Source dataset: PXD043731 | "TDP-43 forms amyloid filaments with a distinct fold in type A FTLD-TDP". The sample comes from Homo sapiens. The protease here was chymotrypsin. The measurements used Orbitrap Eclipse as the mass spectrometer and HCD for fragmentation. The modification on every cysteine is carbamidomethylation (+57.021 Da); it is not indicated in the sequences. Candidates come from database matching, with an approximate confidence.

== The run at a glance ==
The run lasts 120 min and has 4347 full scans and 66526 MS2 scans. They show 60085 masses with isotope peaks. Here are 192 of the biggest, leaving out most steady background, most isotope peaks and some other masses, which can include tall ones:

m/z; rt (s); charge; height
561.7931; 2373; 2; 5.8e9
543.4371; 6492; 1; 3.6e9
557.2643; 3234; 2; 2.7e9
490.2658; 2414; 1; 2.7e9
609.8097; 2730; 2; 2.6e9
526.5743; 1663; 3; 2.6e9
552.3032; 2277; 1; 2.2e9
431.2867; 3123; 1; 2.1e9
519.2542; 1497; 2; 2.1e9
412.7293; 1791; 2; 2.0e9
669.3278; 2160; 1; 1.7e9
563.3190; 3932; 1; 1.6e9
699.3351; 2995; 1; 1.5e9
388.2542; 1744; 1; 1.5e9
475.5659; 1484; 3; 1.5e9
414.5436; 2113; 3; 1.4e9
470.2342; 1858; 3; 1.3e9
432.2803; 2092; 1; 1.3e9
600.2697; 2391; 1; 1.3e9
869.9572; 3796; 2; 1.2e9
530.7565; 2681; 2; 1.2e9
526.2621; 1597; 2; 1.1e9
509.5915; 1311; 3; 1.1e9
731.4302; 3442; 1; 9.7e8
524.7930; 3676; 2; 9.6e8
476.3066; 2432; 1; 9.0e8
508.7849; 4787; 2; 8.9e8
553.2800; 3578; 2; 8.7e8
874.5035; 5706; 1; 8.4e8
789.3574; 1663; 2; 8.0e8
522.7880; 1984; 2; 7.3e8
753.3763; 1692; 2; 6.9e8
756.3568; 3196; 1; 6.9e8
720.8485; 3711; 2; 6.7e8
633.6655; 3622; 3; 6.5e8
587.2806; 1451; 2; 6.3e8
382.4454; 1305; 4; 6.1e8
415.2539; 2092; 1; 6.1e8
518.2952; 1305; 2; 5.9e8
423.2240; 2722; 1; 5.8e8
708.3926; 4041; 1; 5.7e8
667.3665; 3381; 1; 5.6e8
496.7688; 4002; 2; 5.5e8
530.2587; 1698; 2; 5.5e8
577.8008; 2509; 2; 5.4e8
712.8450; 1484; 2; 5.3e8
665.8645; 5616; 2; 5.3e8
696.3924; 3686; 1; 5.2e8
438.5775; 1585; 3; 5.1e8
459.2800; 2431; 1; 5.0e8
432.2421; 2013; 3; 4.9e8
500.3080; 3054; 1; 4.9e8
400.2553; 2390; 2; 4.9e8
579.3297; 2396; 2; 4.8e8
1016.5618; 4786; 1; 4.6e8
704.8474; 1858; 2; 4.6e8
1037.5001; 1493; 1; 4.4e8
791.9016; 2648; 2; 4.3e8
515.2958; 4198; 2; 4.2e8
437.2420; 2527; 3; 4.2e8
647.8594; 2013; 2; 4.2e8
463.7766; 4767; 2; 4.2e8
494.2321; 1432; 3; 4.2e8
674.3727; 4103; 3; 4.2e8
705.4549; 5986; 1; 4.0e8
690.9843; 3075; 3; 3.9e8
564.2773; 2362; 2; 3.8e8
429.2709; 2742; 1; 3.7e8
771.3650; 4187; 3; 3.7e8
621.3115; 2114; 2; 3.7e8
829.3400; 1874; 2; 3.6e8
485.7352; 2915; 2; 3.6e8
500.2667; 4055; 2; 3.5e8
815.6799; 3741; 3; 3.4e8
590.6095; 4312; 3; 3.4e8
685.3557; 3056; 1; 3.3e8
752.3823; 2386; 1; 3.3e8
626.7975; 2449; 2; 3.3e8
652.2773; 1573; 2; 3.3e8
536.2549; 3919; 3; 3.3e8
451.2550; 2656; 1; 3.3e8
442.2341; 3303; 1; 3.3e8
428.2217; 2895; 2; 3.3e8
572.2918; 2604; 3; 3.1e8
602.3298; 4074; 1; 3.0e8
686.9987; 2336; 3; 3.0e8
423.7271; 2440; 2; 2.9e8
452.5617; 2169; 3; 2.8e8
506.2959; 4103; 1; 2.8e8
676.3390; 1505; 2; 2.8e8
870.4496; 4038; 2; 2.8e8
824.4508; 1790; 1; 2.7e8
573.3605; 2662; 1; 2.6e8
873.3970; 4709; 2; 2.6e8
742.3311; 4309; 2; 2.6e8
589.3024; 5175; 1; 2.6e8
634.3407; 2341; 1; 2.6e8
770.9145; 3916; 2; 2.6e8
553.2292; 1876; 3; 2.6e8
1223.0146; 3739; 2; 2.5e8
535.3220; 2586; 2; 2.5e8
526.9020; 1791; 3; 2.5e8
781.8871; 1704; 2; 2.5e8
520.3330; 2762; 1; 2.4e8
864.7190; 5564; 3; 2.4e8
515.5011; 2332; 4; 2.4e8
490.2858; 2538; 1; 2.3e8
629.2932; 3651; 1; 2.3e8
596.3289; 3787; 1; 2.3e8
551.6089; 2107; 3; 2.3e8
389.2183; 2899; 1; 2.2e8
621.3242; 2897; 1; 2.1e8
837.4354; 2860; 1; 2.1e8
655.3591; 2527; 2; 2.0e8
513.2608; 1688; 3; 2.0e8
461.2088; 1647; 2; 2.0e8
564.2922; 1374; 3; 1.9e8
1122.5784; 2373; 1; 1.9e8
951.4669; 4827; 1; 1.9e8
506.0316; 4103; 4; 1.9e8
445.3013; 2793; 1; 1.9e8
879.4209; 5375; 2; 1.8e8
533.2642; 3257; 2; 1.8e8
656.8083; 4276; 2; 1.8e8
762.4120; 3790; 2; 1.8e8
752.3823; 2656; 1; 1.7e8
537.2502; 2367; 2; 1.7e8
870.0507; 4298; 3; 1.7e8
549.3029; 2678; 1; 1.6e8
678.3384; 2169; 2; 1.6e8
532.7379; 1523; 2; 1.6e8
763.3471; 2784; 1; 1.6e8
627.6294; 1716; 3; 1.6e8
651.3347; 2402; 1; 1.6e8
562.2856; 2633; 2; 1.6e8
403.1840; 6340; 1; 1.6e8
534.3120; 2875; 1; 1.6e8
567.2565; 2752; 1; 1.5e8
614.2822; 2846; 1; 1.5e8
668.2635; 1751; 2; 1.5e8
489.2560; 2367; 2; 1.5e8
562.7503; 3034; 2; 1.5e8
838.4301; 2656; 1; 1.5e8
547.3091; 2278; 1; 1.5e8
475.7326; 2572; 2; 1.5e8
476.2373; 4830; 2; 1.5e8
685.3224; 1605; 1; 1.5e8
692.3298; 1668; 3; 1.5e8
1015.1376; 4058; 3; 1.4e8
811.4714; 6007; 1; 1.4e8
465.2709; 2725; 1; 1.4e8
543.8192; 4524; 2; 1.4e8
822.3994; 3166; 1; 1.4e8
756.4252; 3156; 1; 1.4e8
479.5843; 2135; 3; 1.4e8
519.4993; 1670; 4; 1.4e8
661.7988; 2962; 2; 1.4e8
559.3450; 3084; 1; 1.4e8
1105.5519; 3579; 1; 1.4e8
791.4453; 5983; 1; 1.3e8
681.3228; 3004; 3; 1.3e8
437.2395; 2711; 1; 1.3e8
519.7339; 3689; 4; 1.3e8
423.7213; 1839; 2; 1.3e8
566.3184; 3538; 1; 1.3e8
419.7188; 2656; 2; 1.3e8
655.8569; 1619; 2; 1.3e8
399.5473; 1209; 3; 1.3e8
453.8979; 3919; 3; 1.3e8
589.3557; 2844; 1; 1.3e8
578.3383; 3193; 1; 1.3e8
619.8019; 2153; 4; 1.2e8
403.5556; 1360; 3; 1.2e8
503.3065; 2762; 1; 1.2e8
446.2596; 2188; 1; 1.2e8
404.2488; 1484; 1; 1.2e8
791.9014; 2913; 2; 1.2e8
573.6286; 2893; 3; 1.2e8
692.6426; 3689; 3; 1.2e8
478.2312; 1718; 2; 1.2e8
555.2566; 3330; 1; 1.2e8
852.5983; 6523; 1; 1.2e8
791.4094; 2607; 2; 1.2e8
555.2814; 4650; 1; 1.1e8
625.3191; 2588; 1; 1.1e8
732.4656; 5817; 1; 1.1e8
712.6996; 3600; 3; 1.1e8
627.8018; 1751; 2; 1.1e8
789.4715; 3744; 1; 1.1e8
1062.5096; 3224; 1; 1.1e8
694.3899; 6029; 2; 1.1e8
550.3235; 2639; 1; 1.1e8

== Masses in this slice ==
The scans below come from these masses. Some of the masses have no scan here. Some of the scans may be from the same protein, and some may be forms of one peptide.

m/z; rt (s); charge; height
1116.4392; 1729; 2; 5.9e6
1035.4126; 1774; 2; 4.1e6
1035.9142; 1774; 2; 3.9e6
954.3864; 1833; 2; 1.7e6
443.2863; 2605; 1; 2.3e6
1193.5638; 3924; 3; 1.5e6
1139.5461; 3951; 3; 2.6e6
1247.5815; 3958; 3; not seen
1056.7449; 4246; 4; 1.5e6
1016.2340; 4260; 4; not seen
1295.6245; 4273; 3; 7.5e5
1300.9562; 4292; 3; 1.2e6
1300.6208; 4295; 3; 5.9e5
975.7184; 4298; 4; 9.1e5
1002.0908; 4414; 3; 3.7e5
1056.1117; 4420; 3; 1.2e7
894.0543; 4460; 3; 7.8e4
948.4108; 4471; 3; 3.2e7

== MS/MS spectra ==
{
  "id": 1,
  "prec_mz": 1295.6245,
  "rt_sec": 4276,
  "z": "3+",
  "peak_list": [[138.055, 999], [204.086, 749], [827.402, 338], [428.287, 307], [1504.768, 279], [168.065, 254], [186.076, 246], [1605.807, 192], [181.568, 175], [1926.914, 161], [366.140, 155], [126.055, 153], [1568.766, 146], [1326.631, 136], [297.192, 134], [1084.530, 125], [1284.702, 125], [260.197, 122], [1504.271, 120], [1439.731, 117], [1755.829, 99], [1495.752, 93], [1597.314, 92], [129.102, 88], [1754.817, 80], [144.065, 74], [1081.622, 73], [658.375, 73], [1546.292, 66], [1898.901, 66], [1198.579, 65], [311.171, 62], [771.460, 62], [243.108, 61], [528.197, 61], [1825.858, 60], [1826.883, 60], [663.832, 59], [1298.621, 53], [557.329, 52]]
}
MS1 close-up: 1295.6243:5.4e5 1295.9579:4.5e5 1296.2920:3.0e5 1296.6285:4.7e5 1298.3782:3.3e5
Leading candidate: NQELRADGTVNQIEGEATPVNLTEPAKL carrying about 876 Da of N-glycan of unsettled composition, taking the precursor as the M+1 isotope peak
Match confidence: 0.90
Protein: Apolipoprotein D (APOD, P05090)
What each peak is: 260.197 [y2], 428.287 [y4], 557.329 [y5], 658.375 [y6], 771.460 [y7], 1081.622 [y10], 243.108 [b2], 827.402 [b7], 1084.530 [b10], 1198.579 [b11], 1326.631 [b12], 663.832 [b12++], 1439.731 [b13], 1568.766 [b14], 1754.817 [b16], 1825.858 [b17], 1926.914 [b18], 138.055 [HexNAc fragment oxonium], 144.065 [HexNAc fragment oxonium], 168.065 [HexNAc-2H2O oxonium], 186.076 [HexNAc-H2O oxonium], 204.086 [HexNAc oxonium], 366.140 [HexHexNAc oxonium], 528.197 [Hex2HexNAc oxonium], 1504.271 [Y0++], 1605.807 [Y1++], 297.192 [internal PAK], 311.171 [internal PVN], 1504.768 [Y0++ isotope], 1755.829 [b16 isotope]

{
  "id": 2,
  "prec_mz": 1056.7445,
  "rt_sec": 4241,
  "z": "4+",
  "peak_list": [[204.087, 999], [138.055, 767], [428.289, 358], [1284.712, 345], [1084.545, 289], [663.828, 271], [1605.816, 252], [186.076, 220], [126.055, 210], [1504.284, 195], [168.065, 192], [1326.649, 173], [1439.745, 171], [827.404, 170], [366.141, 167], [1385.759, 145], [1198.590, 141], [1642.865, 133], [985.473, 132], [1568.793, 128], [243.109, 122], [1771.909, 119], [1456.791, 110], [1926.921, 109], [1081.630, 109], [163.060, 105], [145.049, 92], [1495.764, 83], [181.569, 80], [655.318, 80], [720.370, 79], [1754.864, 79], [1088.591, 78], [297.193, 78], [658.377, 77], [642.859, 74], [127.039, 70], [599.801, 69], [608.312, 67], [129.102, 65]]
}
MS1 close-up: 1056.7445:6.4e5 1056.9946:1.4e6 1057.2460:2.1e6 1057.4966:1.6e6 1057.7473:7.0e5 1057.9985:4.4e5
Leading candidate: NQELRADGTVNQIEGEATPVN[Glycan:HexNAc2Hex5]LTEPAKL
Match confidence: 0.90
Protein: Apolipoprotein D (APOD, P05090)
What each peak is: 428.289 [y4], 658.377 [y6], 1081.630 [y10], 243.109 [b2], 827.404 [b7], 985.473 [b9], 1084.545 [b10], 1198.590 [b11], 599.801 [b11++], 1326.649 [b12], 663.828 [b12++], 1439.745 [b13], 720.370 [b13++], 1568.793 [b14], 1754.864 [b16], 1926.921 [b18], 655.318 [b12-NH3++], 138.055 [HexNAc fragment oxonium], 168.065 [HexNAc-2H2O oxonium], 186.076 [HexNAc-H2O oxonium], 204.087 [HexNAc oxonium], 366.141 [HexHexNAc oxonium], 1504.284 [Y0++], 1605.816 [Y1++], 297.193 [internal PAK]

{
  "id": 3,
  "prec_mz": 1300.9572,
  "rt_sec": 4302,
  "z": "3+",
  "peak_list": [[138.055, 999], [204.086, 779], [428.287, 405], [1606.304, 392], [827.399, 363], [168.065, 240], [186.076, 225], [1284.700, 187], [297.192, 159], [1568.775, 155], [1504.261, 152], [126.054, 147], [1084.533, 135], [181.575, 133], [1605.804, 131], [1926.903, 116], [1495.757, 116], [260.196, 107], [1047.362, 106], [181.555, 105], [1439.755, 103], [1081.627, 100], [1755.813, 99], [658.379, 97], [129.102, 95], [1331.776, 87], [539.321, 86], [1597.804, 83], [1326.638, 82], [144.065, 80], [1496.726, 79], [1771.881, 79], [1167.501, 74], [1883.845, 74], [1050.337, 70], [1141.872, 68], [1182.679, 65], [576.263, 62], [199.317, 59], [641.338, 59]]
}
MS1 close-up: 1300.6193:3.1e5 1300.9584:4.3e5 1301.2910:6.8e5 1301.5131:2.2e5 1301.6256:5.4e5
Leading candidate: NQELRADGTVNQIEGEATPVN[Glycan:HexNAc2Hex3]LTEPAKL isolated at M+1
Match confidence: 0.90
Protein: Apolipoprotein D (APOD, P05090)
What each peak is: 260.196 [y2], 428.287 [y4], 658.379 [y6], 1081.627 [y10], 1182.679 [y11], 1439.755 [y14], 641.338 [b5], 827.399 [b7], 1084.533 [b10], 1326.638 [b12], 1568.775 [b14], 1926.903 [b18], 539.321 [y5-H2O], 138.055 [HexNAc fragment oxonium], 144.065 [HexNAc fragment oxonium], 168.065 [HexNAc-2H2O oxonium], 186.076 [HexNAc-H2O oxonium], 204.086 [HexNAc oxonium], 1504.261 [Y0++], 1605.804 [Y1++], 297.192 [internal PAK], 1606.304 [Y1++ isotope]

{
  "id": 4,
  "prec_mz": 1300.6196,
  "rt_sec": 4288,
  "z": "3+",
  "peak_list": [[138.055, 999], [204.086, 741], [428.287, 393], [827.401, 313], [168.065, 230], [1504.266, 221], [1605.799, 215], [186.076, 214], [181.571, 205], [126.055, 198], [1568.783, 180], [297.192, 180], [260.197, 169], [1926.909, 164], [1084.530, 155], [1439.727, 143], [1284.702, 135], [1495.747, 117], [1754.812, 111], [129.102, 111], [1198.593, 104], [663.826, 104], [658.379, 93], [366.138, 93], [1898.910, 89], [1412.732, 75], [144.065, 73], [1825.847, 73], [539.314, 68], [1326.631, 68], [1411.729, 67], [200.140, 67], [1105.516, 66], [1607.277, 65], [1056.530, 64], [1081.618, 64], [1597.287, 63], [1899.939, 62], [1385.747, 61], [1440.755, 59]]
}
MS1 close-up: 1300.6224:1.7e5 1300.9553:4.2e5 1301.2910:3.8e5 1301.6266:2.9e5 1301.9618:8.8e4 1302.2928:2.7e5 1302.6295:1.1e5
Leading candidate: NQELRADGTVNQIEGEATPVN[Glycan:HexNAc2Hex3]LTEPAKL
Match confidence: 0.90
Protein: Apolipoprotein D (APOD, P05090)
What each peak is: 260.197 [y2], 428.287 [y4], 658.379 [y6], 1081.618 [y10], 827.401 [b7], 1084.530 [b10], 1198.593 [b11], 1326.631 [b12], 663.826 [b12++], 1439.727 [b13], 1568.783 [b14], 1754.812 [b16], 1825.847 [b17], 1926.909 [b18], 539.314 [y5-H2O], 1411.729 [a13], 1898.910 [a18], 138.055 [HexNAc fragment oxonium], 144.065 [HexNAc fragment oxonium], 168.065 [HexNAc-2H2O oxonium], 186.076 [HexNAc-H2O oxonium], 204.086 [HexNAc oxonium], 366.138 [HexHexNAc oxonium], 1504.266 [Y0++], 1605.799 [Y1++], 200.140 [internal AK], 297.192 [internal PAK], 1412.732 [a13 isotope]

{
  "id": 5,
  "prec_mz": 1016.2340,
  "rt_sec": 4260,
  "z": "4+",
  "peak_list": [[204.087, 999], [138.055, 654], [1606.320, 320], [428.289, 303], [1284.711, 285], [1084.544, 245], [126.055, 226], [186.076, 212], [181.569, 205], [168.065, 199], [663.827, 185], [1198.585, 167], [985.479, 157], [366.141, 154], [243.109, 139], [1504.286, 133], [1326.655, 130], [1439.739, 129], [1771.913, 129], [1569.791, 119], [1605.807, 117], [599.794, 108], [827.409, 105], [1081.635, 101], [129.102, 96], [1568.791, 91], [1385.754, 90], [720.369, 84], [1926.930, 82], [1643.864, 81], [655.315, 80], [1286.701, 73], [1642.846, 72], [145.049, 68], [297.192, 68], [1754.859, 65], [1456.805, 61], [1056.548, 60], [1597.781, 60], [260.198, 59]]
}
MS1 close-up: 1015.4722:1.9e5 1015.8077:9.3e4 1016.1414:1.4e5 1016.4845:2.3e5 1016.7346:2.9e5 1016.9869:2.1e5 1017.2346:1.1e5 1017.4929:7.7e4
Leading candidate: NQELRADGTVNQIEGEATPVN[Glycan:HexNAc2Hex4]LTEPAKL
Match confidence: 0.90
Protein: Apolipoprotein D (APOD, P05090)
What each peak is: 260.198 [y2], 428.289 [y4], 1081.635 [y10], 243.109 [b2], 827.409 [b7], 985.479 [b9], 1084.544 [b10], 1198.585 [b11], 599.794 [b11++], 1326.655 [b12], 663.827 [b12++], 1439.739 [b13], 720.369 [b13++], 1568.791 [b14], 1754.859 [b16], 1926.930 [b18], 655.315 [b12-NH3++], 1056.548 [a10], 138.055 [HexNAc fragment oxonium], 168.065 [HexNAc-2H2O oxonium], 186.076 [HexNAc-H2O oxonium], 204.087 [HexNAc oxonium], 366.141 [HexHexNAc oxonium], 1504.286 [Y0++], 1605.807 [Y1++], 297.192 [internal PAK], 1569.791 [b14 isotope], 1606.320 [Y1++ isotope]

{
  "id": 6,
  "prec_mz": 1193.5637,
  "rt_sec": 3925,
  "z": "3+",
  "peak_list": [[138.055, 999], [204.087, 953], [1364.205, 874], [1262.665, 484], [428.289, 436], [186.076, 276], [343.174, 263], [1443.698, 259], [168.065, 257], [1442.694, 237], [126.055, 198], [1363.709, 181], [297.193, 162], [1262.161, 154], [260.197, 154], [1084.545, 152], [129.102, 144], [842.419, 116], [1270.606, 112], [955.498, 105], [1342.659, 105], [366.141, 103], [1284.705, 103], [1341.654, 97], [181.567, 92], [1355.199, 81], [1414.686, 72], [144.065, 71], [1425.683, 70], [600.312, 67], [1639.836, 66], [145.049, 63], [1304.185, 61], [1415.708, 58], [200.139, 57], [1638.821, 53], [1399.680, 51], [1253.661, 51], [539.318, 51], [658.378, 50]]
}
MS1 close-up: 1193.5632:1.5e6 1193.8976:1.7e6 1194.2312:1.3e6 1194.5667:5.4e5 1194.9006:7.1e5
Leading candidate: RADGTVNQIEGEATPVN[Glycan:HexNAc2Hex4]LTEPAKL isolated at M+1
Match confidence: 0.90
Protein: Apolipoprotein D (APOD, P05090)
What each peak is: 260.197 [y2], 428.289 [y4], 658.378 [y6], 343.174 [b3], 600.312 [b6], 842.419 [b8], 955.498 [b9], 1084.545 [b10], 1270.606 [b12], 1341.654 [b13], 1442.694 [b14], 1638.821 [b16], 539.318 [y5-H2O], 138.055 [HexNAc fragment oxonium], 144.065 [HexNAc fragment oxonium], 168.065 [HexNAc-2H2O oxonium], 186.076 [HexNAc-H2O oxonium], 204.087 [HexNAc oxonium], 366.141 [HexHexNAc oxonium], 1262.161 [Y0++], 1363.709 [Y1++], 200.139 [internal AK], 297.193 [internal PAK], 1262.665 [Y0++ isotope], 1342.659 [b13 isotope], 1364.205 [Y1++ isotope], 1443.698 [b14 isotope], 1639.836 [b16 isotope]

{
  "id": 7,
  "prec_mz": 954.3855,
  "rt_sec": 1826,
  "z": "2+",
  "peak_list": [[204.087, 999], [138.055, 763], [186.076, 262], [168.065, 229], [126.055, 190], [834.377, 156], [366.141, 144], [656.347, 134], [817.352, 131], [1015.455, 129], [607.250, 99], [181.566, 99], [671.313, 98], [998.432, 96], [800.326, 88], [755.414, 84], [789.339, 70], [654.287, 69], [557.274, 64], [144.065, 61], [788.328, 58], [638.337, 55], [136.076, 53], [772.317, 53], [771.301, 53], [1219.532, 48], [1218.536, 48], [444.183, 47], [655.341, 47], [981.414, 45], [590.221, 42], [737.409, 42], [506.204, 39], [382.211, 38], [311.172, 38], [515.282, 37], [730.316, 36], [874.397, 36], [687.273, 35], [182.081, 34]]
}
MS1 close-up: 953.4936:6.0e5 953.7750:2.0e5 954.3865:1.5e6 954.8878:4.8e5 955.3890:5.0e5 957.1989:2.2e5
Leading candidate: N[Glycan:HexNAc2Hex3]ITNNNYY
Match confidence: 0.90
Protein: Transmembrane protein 106B (TMEM106B, Q9NUM4)
What each peak is: 182.081 [y1], 687.273 [y5], 788.328 [y6], 557.274 [b5], 671.313 [b6], 834.377 [b7], 771.301 [y6-NH3], 311.172 [b3-H2O], 654.287 [b6-NH3], 817.352 [b7-NH3], 138.055 [HexNAc fragment oxonium], 144.065 [HexNAc fragment oxonium], 168.065 [HexNAc-2H2O oxonium], 186.076 [HexNAc-H2O oxonium], 204.087 [HexNAc oxonium], 366.141 [HexHexNAc oxonium], 1015.455 [Y0], 1218.536 [Y1], 444.183 [internal TNNN], 506.204 [internal NNNY], 136.076 [Imm-Y], 1219.532 [Y1 isotope]

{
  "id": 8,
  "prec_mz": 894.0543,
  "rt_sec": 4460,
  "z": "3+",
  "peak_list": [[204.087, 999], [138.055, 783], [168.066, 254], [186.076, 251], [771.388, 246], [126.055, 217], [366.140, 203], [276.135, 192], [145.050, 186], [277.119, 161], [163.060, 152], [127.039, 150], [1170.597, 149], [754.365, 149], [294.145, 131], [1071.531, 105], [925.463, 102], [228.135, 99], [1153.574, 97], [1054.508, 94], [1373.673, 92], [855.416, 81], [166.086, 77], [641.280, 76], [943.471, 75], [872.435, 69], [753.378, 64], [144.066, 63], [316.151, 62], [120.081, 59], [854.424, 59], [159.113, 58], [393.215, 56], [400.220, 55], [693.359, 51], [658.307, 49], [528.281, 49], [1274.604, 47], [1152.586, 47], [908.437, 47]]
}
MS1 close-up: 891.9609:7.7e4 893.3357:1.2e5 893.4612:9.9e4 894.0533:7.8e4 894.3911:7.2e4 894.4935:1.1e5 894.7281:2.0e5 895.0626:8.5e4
Leading candidate: unknown

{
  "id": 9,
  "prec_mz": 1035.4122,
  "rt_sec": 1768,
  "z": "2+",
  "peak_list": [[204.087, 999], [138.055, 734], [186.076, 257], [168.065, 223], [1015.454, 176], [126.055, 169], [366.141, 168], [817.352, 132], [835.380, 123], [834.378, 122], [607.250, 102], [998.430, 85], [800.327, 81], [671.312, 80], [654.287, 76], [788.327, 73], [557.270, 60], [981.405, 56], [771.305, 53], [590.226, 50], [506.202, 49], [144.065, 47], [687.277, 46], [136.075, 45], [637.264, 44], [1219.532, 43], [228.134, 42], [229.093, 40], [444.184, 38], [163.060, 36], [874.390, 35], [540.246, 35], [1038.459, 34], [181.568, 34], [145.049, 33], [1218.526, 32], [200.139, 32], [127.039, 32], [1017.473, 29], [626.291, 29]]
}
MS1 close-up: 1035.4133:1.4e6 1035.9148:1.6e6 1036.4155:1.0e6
Leading candidate: N[Glycan:HexNAc2Hex4]ITNNNYY
Match confidence: 0.90
Protein: Transmembrane protein 106B (TMEM106B, Q9NUM4)
What each peak is: 687.277 [y5], 788.327 [y6], 228.134 [b2], 557.270 [b5], 671.312 [b6], 834.378 [b7], 771.305 [y6-NH3], 540.246 [b5-NH3], 654.287 [b6-NH3], 817.352 [b7-NH3], 200.139 [a2], 138.055 [HexNAc fragment oxonium], 144.065 [HexNAc fragment oxonium], 168.065 [HexNAc-2H2O oxonium], 186.076 [HexNAc-H2O oxonium], 204.087 [HexNAc oxonium], 366.141 [HexHexNAc oxonium], 1015.454 [Y0], 1218.526 [Y1], 229.093 [internal NN], 444.184 [internal TNNN], 506.202 [internal NNNY], 136.075 [Imm-Y], 835.380 [b7 isotope], 1219.532 [Y1 isotope]

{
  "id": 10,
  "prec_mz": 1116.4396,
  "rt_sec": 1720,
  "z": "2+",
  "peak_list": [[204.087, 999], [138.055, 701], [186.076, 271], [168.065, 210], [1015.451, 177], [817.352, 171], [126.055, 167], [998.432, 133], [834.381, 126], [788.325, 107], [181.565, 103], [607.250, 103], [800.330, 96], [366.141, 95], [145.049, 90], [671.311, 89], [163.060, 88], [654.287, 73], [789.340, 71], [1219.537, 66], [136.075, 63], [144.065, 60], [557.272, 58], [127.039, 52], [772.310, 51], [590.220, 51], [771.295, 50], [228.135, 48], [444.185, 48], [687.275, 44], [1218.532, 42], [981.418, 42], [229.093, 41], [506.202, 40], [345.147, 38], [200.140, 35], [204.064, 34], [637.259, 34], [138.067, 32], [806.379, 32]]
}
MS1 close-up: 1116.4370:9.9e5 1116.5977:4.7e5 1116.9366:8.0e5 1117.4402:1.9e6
Leading candidate: N[Glycan:HexNAc2Hex5]ITNNNYY
Match confidence: 0.90
Protein: Transmembrane protein 106B (TMEM106B, Q9NUM4)
What each peak is: 345.147 [y2], 687.275 [y5], 788.325 [y6], 228.135 [b2], 557.272 [b5], 671.311 [b6], 834.381 [b7], 771.295 [y6-NH3], 654.287 [b6-NH3], 817.352 [b7-NH3], 200.140 [a2], 806.379 [a7], 138.055 [HexNAc fragment oxonium], 144.065 [HexNAc fragment oxonium], 168.065 [HexNAc-2H2O oxonium], 186.076 [HexNAc-H2O oxonium], 204.087 [HexNAc oxonium], 366.141 [HexHexNAc oxonium], 1015.451 [Y0], 1218.532 [Y1], 229.093 [internal NN], 444.185 [internal TNNN], 506.202 [internal NNNY], 136.075 [Imm-Y]

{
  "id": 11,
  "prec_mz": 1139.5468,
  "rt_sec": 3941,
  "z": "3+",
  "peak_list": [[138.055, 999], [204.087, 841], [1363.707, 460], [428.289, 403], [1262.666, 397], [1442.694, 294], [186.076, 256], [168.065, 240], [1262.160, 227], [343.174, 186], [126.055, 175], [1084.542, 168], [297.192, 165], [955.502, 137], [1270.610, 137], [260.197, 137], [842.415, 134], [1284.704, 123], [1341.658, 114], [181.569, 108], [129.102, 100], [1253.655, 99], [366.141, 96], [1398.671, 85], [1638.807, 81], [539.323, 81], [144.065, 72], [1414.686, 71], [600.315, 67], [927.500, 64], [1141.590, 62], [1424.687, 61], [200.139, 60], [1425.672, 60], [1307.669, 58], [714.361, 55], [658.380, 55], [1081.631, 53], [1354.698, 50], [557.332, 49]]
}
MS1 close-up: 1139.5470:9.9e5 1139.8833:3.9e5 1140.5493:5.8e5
Leading candidate: RADGTVNQIEGEATPVN[Glycan:HexNAc2Hex3]LTEPAKL isolated at M+1
Match confidence: 0.90
Protein: Apolipoprotein D (APOD, P05090)
What each peak is: 260.197 [y2], 428.289 [y4], 557.332 [y5], 658.380 [y6], 1081.631 [y10], 343.174 [b3], 600.315 [b6], 714.361 [b7], 842.415 [b8], 955.502 [b9], 1084.542 [b10], 1270.610 [b12], 1341.658 [b13], 1442.694 [b14], 1638.807 [b16], 539.323 [y5-H2O], 1424.687 [b14-H2O], 1425.672 [b14-NH3], 927.500 [a9], 138.055 [HexNAc fragment oxonium], 144.065 [HexNAc fragment oxonium], 168.065 [HexNAc-2H2O oxonium], 186.076 [HexNAc-H2O oxonium], 204.087 [HexNAc oxonium], 366.141 [HexHexNAc oxonium], 1262.160 [Y0++], 1363.707 [Y1++], 200.139 [internal AK], 297.192 [internal PAK], 1262.666 [Y0++ isotope]

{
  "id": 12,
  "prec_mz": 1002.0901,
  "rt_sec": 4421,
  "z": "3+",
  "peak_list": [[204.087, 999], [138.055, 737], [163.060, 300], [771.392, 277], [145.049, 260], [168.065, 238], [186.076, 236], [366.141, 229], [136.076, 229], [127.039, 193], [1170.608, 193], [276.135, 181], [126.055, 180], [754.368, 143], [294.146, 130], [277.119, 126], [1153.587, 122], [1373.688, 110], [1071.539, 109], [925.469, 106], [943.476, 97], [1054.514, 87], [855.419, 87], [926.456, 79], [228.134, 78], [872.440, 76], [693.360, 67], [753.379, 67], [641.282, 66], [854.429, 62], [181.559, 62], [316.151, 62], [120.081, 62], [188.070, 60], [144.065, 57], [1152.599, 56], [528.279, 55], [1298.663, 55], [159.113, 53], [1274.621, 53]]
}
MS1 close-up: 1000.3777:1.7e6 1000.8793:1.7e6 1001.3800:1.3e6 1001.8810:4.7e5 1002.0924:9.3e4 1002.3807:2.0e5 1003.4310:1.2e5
Leading candidate: no peptide assigned

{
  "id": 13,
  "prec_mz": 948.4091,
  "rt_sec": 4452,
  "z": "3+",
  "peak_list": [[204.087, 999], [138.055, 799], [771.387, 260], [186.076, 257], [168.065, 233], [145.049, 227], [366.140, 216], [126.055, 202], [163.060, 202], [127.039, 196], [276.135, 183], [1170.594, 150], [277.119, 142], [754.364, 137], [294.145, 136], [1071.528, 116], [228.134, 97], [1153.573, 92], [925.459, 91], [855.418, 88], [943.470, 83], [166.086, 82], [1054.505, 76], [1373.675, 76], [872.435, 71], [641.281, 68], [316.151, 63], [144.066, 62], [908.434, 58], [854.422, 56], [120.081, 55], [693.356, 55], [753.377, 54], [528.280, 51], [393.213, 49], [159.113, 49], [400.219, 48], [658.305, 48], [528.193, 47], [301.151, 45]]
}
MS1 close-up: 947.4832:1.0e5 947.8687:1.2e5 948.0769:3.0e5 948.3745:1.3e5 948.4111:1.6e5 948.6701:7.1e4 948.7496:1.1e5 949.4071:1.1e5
Leading candidate: no confident match

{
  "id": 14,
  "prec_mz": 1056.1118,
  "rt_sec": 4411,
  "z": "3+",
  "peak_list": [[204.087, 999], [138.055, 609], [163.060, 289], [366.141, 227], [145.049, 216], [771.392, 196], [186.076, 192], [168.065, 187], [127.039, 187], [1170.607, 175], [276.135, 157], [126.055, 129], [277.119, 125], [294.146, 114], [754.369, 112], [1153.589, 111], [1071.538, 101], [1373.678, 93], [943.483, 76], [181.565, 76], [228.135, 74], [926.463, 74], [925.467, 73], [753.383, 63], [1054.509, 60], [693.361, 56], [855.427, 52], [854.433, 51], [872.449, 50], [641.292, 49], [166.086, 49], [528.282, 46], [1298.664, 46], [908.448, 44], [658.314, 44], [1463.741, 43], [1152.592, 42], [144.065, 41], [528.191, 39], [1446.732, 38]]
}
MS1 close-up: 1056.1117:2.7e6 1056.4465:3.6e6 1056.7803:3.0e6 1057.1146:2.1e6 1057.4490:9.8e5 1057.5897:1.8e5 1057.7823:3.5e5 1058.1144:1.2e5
Leading candidate: not identified

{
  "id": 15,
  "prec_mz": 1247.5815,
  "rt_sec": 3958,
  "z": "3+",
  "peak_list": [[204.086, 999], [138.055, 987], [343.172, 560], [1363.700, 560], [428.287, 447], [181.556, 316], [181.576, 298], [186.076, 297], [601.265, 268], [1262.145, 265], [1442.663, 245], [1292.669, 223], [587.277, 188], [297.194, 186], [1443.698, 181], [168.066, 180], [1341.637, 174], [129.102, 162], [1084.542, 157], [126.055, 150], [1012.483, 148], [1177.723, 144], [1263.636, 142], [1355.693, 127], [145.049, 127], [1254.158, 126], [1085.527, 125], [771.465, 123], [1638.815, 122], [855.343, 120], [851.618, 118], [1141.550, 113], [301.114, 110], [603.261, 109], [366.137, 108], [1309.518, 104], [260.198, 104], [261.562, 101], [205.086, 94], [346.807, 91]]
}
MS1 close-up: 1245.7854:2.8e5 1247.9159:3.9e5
Leading candidate: RADGTVNQIEGEATPVN[Glycan:HexNAc2Hex5]LTEPAKL isolated at M+1
Match confidence: 0.90
Protein: Apolipoprotein D (APOD, P05090)
What each peak is: 260.198 [y2], 428.287 [y4], 771.465 [y7], 343.172 [b3], 1084.542 [b10], 1141.550 [b11], 1341.637 [b13], 1442.663 [b14], 1638.815 [b16], 138.055 [HexNAc fragment oxonium], 168.066 [HexNAc-2H2O oxonium], 186.076 [HexNAc-H2O oxonium], 204.086 [HexNAc oxonium], 366.137 [HexHexNAc oxonium], 1262.145 [Y0++], 1363.700 [Y1++], 297.194 [internal PAK]

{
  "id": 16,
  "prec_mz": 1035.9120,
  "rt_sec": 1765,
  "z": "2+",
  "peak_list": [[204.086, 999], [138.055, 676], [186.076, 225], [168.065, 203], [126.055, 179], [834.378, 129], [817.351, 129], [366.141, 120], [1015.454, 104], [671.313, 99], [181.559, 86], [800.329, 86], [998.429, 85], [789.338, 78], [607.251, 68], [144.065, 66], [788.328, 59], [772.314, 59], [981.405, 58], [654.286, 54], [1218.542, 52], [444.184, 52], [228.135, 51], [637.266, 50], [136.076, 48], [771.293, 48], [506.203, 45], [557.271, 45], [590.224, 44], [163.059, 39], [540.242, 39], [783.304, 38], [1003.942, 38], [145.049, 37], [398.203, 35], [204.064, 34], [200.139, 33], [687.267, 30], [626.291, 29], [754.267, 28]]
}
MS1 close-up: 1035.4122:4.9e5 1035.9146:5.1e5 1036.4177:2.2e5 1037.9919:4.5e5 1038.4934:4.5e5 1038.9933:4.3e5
Leading candidate: N[Glycan:HexNAc2Hex4]ITNNNYY isolated at M+1
Match confidence: 0.90
Protein: Transmembrane protein 106B (TMEM106B, Q9NUM4)
What each peak is: 788.328 [y6], 228.135 [b2], 557.271 [b5], 671.313 [b6], 834.378 [b7], 771.293 [y6-NH3], 540.242 [b5-NH3], 654.286 [b6-NH3], 817.351 [b7-NH3], 200.139 [a2], 138.055 [HexNAc fragment oxonium], 144.065 [HexNAc fragment oxonium], 168.065 [HexNAc-2H2O oxonium], 186.076 [HexNAc-H2O oxonium], 204.086 [HexNAc oxonium], 366.141 [HexHexNAc oxonium], 1015.454 [Y0], 1218.542 [Y1], 444.184 [internal TNNN], 506.203 [internal NNNY], 136.076 [Imm-Y], 789.338 [y6 isotope]

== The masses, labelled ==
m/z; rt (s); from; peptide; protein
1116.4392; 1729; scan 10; N[Glycan:HexNAc2Hex5]ITNNNYY; TMEM106B
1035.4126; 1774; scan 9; N[Glycan:HexNAc2Hex4]ITNNNYY; TMEM106B
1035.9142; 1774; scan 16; N[Glycan:HexNAc2Hex4]ITNNNYY isolated at M+1; TMEM106B
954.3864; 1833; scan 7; N[Glycan:HexNAc2Hex3]ITNNNYY; TMEM106B
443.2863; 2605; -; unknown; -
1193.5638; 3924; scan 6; RADGTVNQIEGEATPVN[Glycan:HexNAc2Hex4]LTEPAKL isolated at M+1; APOD
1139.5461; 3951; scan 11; RADGTVNQIEGEATPVN[Glycan:HexNAc2Hex3]LTEPAKL isolated at M+1; APOD
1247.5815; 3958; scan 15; RADGTVNQIEGEATPVN[Glycan:HexNAc2Hex5]LTEPAKL isolated at M+1; APOD
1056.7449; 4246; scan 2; NQELRADGTVNQIEGEATPVN[Glycan:HexNAc2Hex5]LTEPAKL; APOD
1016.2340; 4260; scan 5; NQELRADGTVNQIEGEATPVN[Glycan:HexNAc2Hex4]LTEPAKL; APOD
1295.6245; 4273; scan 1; NQELRADGTVNQIEGEATPVNLTEPAKL with an N-glycan of about 876 Da, composition not settled, taking the precursor as the M+1 isotope peak; APOD
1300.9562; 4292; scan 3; NQELRADGTVNQIEGEATPVN[Glycan:HexNAc2Hex3]LTEPAKL isolated at M+1; APOD
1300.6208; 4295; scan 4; NQELRADGTVNQIEGEATPVN[Glycan:HexNAc2Hex3]LTEPAKL; APOD
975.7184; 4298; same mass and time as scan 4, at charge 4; NQELRADGTVNQIEGEATPVN[Glycan:HexNAc2Hex3]LTEPAKL; APOD
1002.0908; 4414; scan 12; unknown; -
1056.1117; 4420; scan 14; unknown; -
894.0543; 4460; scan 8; unknown; -
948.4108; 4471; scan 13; unknown; -

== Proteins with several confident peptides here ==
- Scans 1, 2, 3, 4, 5, 6, 11 and 15: 2 peptides of Apolipoprotein D (APOD, P05090). These scans cover residues 78-105 of its 189 residues.